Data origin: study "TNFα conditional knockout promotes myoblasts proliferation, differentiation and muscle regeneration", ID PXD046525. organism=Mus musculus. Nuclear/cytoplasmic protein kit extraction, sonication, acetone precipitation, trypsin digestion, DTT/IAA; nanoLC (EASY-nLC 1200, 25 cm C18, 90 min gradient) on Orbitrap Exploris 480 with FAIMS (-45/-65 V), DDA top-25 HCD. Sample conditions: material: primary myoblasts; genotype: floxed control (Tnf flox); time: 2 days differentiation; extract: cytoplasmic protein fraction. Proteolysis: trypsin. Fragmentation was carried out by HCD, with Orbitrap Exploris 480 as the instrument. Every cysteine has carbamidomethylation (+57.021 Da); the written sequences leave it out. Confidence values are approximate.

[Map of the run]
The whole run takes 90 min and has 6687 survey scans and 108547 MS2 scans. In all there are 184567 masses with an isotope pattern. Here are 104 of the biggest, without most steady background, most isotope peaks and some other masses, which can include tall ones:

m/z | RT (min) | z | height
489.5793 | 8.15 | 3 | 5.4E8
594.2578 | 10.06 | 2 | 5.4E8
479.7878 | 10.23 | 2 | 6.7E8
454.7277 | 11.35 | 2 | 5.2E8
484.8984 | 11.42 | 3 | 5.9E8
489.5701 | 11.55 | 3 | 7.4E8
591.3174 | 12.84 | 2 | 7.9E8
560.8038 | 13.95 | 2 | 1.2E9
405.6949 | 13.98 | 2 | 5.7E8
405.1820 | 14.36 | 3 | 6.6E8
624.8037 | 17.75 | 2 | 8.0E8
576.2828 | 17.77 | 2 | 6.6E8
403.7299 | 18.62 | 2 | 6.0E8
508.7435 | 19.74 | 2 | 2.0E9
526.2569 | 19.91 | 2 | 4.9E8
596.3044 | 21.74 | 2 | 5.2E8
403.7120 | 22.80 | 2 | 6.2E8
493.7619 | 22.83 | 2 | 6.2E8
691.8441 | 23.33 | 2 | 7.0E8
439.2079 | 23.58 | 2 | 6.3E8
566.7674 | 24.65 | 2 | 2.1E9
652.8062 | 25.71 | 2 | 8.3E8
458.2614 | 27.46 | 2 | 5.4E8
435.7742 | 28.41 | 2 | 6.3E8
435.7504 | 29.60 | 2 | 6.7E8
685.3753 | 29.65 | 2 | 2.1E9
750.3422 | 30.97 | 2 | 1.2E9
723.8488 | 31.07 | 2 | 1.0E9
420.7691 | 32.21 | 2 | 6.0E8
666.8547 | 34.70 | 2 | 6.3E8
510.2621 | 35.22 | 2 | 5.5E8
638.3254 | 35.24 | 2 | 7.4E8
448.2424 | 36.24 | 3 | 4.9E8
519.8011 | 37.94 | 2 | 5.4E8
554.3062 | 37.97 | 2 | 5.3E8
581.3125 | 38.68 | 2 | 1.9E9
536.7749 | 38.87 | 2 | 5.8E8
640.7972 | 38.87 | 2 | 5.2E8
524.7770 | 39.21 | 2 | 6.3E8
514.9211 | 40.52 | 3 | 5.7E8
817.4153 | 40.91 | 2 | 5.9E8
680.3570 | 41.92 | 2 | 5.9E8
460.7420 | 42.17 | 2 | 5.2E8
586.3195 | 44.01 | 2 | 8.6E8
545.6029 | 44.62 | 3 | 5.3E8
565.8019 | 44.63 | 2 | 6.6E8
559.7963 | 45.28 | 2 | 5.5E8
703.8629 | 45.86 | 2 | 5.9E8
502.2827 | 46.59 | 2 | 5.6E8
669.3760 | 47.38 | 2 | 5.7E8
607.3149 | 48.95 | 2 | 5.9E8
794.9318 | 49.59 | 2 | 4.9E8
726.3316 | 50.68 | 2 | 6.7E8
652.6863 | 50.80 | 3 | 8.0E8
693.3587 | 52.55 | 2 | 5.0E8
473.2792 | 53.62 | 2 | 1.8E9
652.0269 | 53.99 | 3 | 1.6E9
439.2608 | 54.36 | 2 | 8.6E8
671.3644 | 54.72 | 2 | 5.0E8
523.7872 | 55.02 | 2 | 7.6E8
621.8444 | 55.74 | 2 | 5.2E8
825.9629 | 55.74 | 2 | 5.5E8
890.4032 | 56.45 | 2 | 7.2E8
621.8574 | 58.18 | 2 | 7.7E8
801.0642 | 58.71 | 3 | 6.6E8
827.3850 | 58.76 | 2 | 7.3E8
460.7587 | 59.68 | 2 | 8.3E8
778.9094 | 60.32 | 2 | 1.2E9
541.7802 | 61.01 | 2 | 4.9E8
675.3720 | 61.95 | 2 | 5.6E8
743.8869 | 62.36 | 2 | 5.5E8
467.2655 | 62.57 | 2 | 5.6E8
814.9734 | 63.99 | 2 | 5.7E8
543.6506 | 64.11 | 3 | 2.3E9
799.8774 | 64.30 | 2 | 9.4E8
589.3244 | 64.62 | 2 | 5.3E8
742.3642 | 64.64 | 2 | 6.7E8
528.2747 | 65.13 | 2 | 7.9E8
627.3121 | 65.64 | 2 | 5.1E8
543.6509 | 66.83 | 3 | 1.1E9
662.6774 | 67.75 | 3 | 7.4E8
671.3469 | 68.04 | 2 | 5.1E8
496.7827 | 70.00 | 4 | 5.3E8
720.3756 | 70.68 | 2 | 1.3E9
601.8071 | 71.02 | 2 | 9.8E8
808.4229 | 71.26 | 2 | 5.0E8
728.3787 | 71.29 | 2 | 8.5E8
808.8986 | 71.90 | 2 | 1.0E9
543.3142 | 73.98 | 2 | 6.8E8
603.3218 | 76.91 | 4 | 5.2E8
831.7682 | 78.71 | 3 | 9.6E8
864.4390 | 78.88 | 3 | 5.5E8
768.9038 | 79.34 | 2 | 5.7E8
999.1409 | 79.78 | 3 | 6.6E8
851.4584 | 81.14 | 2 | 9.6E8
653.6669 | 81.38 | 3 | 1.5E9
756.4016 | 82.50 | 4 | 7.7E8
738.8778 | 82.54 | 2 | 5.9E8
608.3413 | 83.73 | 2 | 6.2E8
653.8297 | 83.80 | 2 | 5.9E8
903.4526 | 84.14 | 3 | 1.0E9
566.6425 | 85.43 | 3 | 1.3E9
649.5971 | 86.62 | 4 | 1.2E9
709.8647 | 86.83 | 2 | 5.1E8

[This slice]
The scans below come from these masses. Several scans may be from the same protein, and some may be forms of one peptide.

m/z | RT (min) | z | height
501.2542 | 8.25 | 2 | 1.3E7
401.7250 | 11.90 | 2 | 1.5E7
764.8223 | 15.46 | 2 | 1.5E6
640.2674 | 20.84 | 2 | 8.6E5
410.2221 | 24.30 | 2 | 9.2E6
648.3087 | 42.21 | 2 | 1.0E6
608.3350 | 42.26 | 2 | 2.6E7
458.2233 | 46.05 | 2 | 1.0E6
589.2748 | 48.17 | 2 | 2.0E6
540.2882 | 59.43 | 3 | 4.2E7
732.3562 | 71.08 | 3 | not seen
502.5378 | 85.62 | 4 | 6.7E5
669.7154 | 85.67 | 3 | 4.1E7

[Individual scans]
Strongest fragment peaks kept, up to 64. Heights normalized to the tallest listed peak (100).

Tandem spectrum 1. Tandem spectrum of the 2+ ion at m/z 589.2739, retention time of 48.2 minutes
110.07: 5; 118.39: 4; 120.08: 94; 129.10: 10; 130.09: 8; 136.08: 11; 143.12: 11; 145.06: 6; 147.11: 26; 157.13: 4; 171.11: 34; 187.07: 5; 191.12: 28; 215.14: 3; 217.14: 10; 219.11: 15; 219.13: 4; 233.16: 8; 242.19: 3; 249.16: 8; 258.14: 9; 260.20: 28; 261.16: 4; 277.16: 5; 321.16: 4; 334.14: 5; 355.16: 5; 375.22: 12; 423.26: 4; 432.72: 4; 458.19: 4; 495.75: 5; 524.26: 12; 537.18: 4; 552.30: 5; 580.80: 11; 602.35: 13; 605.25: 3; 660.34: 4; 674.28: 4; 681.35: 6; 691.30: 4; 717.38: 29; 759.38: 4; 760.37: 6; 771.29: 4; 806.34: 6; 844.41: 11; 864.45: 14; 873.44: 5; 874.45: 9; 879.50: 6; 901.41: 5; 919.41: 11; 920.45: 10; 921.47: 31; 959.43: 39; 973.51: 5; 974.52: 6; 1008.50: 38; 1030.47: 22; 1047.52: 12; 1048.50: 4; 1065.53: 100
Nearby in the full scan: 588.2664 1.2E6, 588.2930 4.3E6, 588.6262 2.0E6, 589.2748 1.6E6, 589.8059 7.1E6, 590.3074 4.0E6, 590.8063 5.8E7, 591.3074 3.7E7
Identified fragments: 120.08 immonium F, 959.43 y7, 260.20 y2, 191.12 a2, 147.11 y1, 1030.47 y8, 219.11 b2, 136.08 immonium Y, 844.41 y6, 129.10 y1-H2O, 130.09 y1-NH3, 681.35 y5, 552.30 y4, 334.14 b3, 423.26 y3, 537.18 int DYEE, 242.19 y2-H2O
Top hit: FADYEEYIK
Chance of being right: 99%
Also possible: none found
Protein: Glycogen phosphorylase, muscle form (Pygm, Q9WUB3)

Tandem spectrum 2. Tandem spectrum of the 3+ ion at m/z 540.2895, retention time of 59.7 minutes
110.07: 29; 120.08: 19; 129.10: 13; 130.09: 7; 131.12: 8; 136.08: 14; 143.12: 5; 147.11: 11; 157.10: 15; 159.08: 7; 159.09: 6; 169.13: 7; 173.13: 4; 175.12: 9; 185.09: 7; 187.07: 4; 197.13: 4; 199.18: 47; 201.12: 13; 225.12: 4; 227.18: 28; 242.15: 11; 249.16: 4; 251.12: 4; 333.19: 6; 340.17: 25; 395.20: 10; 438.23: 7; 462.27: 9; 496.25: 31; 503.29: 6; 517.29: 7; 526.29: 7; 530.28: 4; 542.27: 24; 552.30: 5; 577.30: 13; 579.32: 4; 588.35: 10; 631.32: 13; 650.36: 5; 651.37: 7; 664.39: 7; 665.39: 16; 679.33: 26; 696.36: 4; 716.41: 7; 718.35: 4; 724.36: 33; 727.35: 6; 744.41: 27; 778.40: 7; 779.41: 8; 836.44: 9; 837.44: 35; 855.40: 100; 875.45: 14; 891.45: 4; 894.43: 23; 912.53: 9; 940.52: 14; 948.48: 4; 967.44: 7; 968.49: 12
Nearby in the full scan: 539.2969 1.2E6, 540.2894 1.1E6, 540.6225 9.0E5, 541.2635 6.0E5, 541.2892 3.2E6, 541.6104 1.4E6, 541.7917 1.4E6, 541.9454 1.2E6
Identified fragments: 110.07 immonium H, 744.41 b6, 679.33 y5, 340.17 y5²⁺, 542.27 y4, 120.08 immonium F, 875.45 y7, 940.52 b8, 136.08 immonium Y, 631.32 b5, 395.20 y3, 175.12 y1, 912.53 a8, 716.41 a6, 438.23 y7²⁺, 778.40 y6, 530.28 b4
Top hit: RPEFTLPVHFYGR
Chance of being right: 99%
Also possible: none found
Protein: Glycogen phosphorylase, muscle form (Pygm, Q9WUB3)

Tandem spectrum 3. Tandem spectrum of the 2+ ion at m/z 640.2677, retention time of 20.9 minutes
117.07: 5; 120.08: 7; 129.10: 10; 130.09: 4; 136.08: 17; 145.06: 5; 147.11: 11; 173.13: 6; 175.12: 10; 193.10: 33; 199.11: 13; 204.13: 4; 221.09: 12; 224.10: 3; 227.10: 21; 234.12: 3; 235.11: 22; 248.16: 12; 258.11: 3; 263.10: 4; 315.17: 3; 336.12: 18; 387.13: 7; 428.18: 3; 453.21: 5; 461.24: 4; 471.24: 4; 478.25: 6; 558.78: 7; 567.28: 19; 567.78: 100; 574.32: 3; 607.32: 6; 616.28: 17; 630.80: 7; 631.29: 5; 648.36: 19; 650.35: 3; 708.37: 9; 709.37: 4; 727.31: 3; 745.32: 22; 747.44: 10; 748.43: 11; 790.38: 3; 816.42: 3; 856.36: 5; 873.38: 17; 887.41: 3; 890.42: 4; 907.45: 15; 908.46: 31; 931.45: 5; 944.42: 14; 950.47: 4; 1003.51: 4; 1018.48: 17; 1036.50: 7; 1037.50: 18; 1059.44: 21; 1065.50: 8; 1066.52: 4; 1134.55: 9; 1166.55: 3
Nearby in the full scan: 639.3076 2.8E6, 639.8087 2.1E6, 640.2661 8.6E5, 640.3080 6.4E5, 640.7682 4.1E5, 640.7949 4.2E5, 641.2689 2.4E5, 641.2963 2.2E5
Identified fragments: 193.10 a2, 745.32 y5, 1059.44 y8, 336.12 b3, 136.08 immonium Y, 873.38 y6, 616.28 y4, 944.42 y7, 221.09 b2, 175.12 y1, 453.21 y3, 727.31 y5-H2O, 428.18 y6-H2O²⁺
Top hit: GYN(deam)AQEYYDR
Chance of being right: 99%
Also possible: none found
Protein: Glycogen phosphorylase, muscle form (Pygm, Q9WUB3)

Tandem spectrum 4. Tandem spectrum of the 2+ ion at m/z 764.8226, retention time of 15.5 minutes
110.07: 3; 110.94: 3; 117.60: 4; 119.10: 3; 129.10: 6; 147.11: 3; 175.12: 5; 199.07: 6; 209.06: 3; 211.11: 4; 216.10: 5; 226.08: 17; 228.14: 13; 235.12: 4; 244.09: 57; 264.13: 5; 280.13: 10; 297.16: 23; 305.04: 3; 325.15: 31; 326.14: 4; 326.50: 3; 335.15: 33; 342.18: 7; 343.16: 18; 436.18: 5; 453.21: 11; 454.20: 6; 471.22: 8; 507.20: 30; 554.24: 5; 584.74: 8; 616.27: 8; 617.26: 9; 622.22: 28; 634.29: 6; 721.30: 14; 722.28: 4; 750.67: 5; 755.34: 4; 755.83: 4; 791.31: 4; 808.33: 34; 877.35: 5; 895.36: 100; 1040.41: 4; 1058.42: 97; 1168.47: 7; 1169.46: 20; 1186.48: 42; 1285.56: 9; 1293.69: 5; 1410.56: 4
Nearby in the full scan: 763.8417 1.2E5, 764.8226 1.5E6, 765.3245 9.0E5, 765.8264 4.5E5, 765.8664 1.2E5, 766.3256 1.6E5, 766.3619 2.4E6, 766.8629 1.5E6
Identified fragments: 895.36 y8, 1058.42 y9, 244.09 b2, 1186.48 y10, 808.33 y7, 335.15 y2, 325.15 b3-H2O, 507.20 y4, 622.22 y5, 1169.46 y10-NH3, 343.16 b3, 226.08 b2-H2O, 721.30 y6, 228.14 int VQ, 453.21 b4-H2O, 617.26 b5-NH3, 1285.56 y11, 616.27 b5-H2O, 471.22 b4, 584.74 y10-H2O²⁺, 342.18 int NVQ, 1168.47 y10-H2O, 454.20 b4-NH3, 634.29 b5, 216.10 a2, 175.12 y1, 877.35 y8-H2O, 326.14 b3-NH3, 791.31 b7-NH3, 1040.41 y9-H2O
Top hit: ENVQYSSVN(deam)GDCR
Chance of being right: 99%
Also possible: none found
Protein: Cd155 (Pvr, Q91WP1)

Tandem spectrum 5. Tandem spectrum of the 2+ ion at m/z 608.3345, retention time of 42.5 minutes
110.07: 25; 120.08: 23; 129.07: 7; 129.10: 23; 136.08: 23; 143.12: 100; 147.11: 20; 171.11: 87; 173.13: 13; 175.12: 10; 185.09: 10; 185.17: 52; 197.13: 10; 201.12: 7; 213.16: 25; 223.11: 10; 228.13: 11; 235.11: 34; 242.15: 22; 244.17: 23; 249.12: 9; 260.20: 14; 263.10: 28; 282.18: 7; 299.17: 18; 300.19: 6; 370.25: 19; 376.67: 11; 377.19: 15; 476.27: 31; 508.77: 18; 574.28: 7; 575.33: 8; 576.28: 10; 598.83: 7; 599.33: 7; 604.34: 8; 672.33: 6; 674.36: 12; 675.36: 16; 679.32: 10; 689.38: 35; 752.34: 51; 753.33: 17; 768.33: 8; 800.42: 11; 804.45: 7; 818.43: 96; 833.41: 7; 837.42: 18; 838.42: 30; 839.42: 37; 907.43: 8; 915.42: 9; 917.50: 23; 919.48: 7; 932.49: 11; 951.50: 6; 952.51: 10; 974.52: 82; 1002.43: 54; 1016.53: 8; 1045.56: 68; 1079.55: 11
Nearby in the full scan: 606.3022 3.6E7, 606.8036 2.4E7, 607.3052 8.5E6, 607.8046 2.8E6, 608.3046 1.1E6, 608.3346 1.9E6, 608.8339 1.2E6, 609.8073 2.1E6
Identified fragments: 143.12 a2, 818.43 y7, 171.11 b2, 974.52 y9, 1045.56 y10, 689.38 y6, 476.27 y4, 917.50 y8, 129.10 y1-H2O, 242.15 b3, 147.11 y1, 299.17 b4, 260.20 y2, 800.42 y7-H2O, 228.13 int AGV, 129.07 int AG, 599.33 prec-H2O²⁺
Top hit: GLAGVENVSELK
Chance of being right: 99%
Also possible: none found
Protein: Glycogen phosphorylase, muscle form (Pygm, Q9WUB3)

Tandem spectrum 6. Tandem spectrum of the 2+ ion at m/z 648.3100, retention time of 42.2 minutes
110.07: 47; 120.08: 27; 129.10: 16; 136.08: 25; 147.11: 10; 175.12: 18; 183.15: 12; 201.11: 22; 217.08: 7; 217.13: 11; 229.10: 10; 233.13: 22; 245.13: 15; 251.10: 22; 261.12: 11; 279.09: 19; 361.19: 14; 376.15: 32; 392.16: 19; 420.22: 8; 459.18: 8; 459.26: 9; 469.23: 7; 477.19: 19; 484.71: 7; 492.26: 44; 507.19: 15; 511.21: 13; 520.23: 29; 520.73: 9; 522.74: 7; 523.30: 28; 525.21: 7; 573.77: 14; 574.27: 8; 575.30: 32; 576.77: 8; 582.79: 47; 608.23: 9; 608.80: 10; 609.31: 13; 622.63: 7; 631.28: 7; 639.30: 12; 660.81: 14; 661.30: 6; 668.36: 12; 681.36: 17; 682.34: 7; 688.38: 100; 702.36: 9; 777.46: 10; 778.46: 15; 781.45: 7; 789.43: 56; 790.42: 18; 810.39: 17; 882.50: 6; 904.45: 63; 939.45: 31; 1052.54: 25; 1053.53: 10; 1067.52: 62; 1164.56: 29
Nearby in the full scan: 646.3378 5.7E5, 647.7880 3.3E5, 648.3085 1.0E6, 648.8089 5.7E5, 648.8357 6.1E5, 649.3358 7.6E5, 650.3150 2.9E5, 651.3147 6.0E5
Identified fragments: 688.38 y6, 904.45 y8, 1067.52 y9, 789.43 y7, 582.79 y10²⁺, 492.26 y4, 1164.56 y10, 136.08 immonium Y, 233.13 int PY-CO, 201.11 a2, 251.10 int YD-CO, 392.16 b3, 279.09 int YD, 477.19 int PYDT, 175.12 y1, 507.19 b4, 573.77 y10-H2O²⁺, 639.30 prec-H2O²⁺, 261.12 int PY, 229.10 b2, 608.23 b5, 574.27 y10-NH3²⁺, 217.08 int DT
Top hit: MPYDTPVPGYR
Chance of being right: 99%
Also possible: none found
Protein: Glycogen phosphorylase, muscle form (Pygm, Q9WUB3)

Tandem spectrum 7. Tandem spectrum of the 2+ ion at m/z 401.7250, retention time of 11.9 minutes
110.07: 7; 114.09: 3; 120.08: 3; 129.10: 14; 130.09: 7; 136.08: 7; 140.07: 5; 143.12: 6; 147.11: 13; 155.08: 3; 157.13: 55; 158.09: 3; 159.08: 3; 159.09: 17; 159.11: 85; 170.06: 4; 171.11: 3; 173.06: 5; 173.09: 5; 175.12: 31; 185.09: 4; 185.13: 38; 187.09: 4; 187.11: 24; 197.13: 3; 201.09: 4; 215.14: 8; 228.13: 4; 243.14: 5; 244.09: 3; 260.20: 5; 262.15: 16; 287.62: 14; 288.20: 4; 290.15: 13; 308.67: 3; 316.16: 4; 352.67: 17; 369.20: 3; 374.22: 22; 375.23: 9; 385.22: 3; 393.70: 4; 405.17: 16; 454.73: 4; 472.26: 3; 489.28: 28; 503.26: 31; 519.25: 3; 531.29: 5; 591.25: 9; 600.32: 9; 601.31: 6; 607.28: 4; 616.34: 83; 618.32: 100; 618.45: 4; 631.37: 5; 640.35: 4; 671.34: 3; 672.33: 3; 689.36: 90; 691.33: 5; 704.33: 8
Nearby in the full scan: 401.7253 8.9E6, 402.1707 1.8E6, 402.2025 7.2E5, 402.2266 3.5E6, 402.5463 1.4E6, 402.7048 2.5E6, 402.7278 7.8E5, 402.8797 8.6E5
Identified fragments: 618.32 y5, 689.36 y6, 157.13 a2, 185.13 b2, 175.12 y1, 489.28 y4, 262.15 y2, 375.23 y3, 173.09 int AE-CO, 201.09 int AE, 228.13 int NI, 244.09 int EN, 672.33 y6-NH3, 158.09 y1-NH3, 671.34 y6-H2O
Top hit: LAENISR
Chance of being right: 99%
Also possible: none found
Protein: Glycogen phosphorylase, muscle form (Pygm, Q9WUB3) (or a close relative)

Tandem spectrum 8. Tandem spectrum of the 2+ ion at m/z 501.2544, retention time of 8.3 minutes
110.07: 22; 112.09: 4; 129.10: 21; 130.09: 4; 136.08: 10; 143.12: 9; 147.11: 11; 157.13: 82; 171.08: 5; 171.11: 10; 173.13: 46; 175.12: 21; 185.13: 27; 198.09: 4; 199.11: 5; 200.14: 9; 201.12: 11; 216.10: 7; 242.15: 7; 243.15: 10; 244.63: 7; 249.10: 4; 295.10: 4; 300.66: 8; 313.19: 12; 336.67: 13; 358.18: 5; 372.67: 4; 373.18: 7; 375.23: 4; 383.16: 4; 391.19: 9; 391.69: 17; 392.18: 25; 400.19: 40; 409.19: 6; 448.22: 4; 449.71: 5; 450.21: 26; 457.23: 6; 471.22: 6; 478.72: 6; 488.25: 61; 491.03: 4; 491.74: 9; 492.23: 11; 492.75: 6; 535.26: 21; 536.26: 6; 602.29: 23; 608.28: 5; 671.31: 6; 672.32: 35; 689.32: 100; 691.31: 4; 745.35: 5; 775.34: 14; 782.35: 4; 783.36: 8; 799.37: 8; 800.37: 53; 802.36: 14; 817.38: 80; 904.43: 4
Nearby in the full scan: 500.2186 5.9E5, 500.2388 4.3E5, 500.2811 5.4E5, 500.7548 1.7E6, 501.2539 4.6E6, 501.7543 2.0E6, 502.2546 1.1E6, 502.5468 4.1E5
Identified fragments: 689.32 y6, 157.13 a2, 817.38 y7, 488.25 y4, 400.19 y7-H2O²⁺, 185.13 b2, 602.29 y5, 175.12 y1, 313.19 b3, 391.19 y3, 799.37 y7-H2O, 242.15 int LQ, 244.63 y4²⁺, 216.10 int QS, 409.19 y7²⁺, 671.31 y6-H2O, 471.22 y4-NH3, 112.09 immonium R-NH3, 198.09 int QS-H2O
Top hit: ALQSNPSER
Chance of being right: 99%
Also possible: none found
Protein: Cd155 (Pvr, Q91WP1)

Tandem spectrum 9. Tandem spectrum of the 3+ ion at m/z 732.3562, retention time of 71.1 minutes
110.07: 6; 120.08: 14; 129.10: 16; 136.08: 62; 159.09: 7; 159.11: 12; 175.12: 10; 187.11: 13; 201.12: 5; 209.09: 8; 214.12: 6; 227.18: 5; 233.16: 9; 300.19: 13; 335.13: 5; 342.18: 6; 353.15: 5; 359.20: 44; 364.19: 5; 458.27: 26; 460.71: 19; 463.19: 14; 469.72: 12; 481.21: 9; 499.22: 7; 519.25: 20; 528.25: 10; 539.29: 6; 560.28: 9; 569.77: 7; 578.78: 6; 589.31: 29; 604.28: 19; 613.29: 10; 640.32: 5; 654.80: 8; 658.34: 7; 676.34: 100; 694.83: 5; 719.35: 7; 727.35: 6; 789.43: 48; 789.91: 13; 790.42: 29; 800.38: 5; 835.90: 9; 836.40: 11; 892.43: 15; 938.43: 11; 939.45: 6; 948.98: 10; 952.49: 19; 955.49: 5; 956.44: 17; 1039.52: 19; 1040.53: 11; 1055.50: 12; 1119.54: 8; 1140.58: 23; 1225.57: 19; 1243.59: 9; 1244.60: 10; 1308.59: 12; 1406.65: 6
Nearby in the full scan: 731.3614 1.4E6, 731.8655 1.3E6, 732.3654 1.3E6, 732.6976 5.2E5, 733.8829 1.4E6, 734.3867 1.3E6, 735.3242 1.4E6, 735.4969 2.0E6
Identified fragments: 676.34 y6, 136.08 immonium Y, 789.43 y7, 359.20 y3, 589.31 y5, 458.27 y4, 1140.58 y10, 1039.52 y9, 1225.57 b13-H2O, 952.49 y8, 956.44 b10, 1055.50 b11, 938.43 b10-H2O, 175.12 y1, 1244.60 b13 M+1, 481.21 b5-H2O, 1243.59 b13, 209.09 b2-H2O, 658.34 y6-H2O, 499.22 b5, 342.18 y3-NH3, 1406.65 b14, 364.19 int SYL, 201.12 int TV, 353.15 b4-H2O
Top hit: EPGSQPGTTTVTSYLSMVPSR
Chance of being right: 90%
Also possible: none found
Protein: Cd155 (Pvr, Q91WP1)

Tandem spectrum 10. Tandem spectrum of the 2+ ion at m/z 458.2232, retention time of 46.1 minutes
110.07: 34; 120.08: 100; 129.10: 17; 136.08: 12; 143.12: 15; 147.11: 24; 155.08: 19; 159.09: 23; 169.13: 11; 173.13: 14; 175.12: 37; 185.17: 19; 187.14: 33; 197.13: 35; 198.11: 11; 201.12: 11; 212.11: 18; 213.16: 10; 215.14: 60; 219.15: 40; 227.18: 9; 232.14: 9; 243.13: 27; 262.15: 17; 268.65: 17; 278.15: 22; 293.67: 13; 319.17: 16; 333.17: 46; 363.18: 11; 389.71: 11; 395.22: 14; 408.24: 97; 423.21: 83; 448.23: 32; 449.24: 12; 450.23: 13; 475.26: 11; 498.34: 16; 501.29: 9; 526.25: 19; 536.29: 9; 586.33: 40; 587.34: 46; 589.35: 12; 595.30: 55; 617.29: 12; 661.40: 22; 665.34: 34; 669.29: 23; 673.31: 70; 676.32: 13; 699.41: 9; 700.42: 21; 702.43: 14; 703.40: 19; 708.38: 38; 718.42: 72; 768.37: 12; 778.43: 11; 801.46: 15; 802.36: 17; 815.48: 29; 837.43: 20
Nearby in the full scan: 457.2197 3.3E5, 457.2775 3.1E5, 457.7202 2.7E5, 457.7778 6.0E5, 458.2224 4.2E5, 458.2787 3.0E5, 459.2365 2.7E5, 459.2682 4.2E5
Identified fragments: 120.08 immonium F, 673.31 y5, 215.14 a2, 175.12 y1, 243.13 b2, 526.25 y4, 802.36 y6, 136.08 immonium Y, 363.18 y3, 232.14 y2
Top hit: LEFYMGR
Chance of being right: 95%
Also possible: none found
Protein: Glycogen phosphorylase, muscle form (Pygm, Q9WUB3) (or a close relative)

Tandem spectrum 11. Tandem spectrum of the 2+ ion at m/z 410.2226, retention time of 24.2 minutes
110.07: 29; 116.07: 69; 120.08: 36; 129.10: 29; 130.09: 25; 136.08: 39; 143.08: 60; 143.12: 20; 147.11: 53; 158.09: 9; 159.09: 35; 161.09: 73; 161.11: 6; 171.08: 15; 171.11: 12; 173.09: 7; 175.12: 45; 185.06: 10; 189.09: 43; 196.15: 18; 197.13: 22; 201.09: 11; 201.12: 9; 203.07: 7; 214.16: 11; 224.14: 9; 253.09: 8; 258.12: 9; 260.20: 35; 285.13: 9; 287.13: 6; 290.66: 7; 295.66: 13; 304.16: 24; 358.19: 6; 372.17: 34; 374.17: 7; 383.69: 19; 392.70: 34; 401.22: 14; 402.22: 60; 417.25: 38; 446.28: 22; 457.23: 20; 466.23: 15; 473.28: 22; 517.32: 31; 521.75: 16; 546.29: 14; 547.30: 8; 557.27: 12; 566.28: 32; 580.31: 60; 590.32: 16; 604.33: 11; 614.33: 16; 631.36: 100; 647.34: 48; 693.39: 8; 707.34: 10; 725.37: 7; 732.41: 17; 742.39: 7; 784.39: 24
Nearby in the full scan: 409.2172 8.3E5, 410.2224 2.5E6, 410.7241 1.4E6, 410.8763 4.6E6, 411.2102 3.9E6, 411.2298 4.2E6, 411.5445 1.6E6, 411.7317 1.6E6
Identified fragments: 631.36 y5, 161.09 a2, 147.11 y1, 189.09 b2, 260.20 y2, 159.09 immonium W, 372.17 int NAW, 517.32 y4, 129.10 y1-H2O, 130.09 y1-NH3, 446.28 y3, 732.41 y6, 614.33 y5-NH3, 171.08 b2-H2O, 401.22 prec-H2O²⁺, 374.17 b4, 287.13 int TNA, 358.19 y6-NH3²⁺
Top hit: STNAWLK
Chance of being right: 99%
Also possible: none found
Protein: Cd155 (Pvr, Q91WP1)
Likely interfering peptide: VAEFHTELER (3+), giving 171.11 b2, 175.12 y1, 304.16 y2, 417.25 y3, 546.29 y4, 647.34 y5, 784.39 y6

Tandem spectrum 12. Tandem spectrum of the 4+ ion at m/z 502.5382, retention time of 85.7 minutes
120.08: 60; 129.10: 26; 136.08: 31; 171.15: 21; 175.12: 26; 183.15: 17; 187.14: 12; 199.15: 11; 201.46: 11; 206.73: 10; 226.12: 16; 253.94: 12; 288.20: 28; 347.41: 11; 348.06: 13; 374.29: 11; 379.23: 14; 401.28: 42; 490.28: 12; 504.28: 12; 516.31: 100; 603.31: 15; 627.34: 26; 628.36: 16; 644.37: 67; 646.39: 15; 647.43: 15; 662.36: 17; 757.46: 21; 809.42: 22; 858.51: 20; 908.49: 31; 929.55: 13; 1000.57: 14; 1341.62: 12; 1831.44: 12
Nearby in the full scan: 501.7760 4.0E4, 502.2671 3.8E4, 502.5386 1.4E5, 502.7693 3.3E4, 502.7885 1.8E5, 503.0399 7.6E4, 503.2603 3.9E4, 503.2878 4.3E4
Identified fragments: 516.31 y4, 644.37 y5, 120.08 immonium F, 401.28 y3, 136.08 immonium Y, 908.49 b7, 288.20 y2, 627.34 y5-NH3, 175.12 y1, 809.42 b6, 171.15 int VV-CO, 757.46 y6, 858.51 y7, 662.36 b5, 1000.57 y9, 379.23 y6²⁺, 929.55 y8, 504.28 b8²⁺, 199.15 int VV
Top hit: LKQEYFVVAATLQDIIR
Chance of being right: 99%
Also possible: none found
Protein: Glycogen phosphorylase, muscle form (Pygm, Q9WUB3) (or a close relative)

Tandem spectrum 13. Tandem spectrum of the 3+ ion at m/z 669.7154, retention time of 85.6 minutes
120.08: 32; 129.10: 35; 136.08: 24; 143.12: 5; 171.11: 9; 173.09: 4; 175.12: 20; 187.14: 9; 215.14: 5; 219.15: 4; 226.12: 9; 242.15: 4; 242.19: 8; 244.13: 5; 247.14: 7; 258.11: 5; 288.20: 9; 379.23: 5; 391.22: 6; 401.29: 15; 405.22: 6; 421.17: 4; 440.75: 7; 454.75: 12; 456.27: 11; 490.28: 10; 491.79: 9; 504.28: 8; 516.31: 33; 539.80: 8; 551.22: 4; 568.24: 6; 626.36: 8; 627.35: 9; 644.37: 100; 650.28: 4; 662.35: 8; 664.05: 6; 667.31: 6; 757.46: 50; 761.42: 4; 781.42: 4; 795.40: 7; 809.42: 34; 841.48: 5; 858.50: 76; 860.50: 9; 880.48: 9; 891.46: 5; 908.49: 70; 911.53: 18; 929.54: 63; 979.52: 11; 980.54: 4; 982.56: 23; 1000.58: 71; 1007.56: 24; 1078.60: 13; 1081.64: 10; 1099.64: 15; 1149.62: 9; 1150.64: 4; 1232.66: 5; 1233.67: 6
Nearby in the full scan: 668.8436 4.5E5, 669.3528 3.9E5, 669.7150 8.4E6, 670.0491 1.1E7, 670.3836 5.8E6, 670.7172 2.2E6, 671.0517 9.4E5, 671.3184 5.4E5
The same neutral mass as scan 12, in a different charge state and at about the same time. Recurring here: that scan's y3, y4, y5, y6, y6²⁺, y7, y8 and y9.
Identified fragments: 644.37 y5, 858.50 y7, 1000.58 y9, 908.49 b7, 929.54 y8, 757.46 y6, 809.42 b6, 516.31 y4, 120.08 immonium F, 136.08 immonium Y, 1007.56 b8, 982.56 y9-H2O, 175.12 y1, 911.53 y8-H2O, 1099.64 y10, 401.29 y3, 1078.60 b9, 454.75 b7²⁺, 456.27 y8-H2O²⁺, 1081.64 y10-H2O, 1149.62 b10, 171.11 int VA, 491.79 y9-H2O²⁺, 187.14 int TL-CO, 627.35 y5-NH3, 288.20 y2, 226.12 int AAT-H2O, 242.19 b2, 504.28 b8²⁺, 539.80 b9²⁺, 626.36 y5-H2O, 662.35 b5, 247.14 int FV, 1233.67 b11-H2O M+1, 405.22 b6²⁺, 568.24 int QEYF, 143.12 int VA-CO, 379.23 y6²⁺, 215.14 int TL, 258.11 int QE, 244.13 int AAT, 891.46 b7-NH3, 1232.66 b11-H2O, 841.48 y7-NH3, 781.42 a6, 173.09 int AT, 219.15 int FV-CO, 242.15 int LQ, 421.17 int QEY
Top hit: LKQEYFVVAATLQDIIR
Chance of being right: 98%
Also possible: none found
Protein: Glycogen phosphorylase, muscle form (Pygm, Q9WUB3) (or a close relative)

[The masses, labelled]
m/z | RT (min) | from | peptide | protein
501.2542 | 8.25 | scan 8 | ALQSNPSER | Pvr
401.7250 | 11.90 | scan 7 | LAENISR | Pygm (or a close relative)
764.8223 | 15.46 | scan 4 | ENVQYSSVN(deam)GDCR | Pvr
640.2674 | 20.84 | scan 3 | GYN(deam)AQEYYDR | Pygm
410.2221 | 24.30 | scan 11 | STNAWLK | Pvr
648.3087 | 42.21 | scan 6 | MPYDTPVPGYR | Pygm
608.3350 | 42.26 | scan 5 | GLAGVENVSELK | Pygm
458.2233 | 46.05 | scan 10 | LEFYMGR | Pygm (or a close relative)
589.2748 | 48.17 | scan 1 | FADYEEYIK | Pygm
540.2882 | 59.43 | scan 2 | RPEFTLPVHFYGR | Pygm
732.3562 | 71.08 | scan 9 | EPGSQPGTTTVTSYLSMVPSR | Pvr
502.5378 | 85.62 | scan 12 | LKQEYFVVAATLQDIIR | Pygm (or a close relative)
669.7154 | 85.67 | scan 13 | LKQEYFVVAATLQDIIR | Pygm (or a close relative)

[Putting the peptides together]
- Scans 1, 2, 3, 5, 6, 7, 10, 12 and 13: 8 peptides of Glycogen phosphorylase, muscle form (Pygm, Q9WUB3). These scans cover residues 18-29, 88-94, 194-206, 225-235, 272-278, 294-310, 726-735 and 775-783 of its 842 residues. 3 of the peptides could also come from a close relative.
- Scans 4, 8, 9 and 11: 4 peptides of Cd155 (Pvr, Q91WP1). These scans cover residues 134-140, 192-212 and 378-399 of its 408 residues.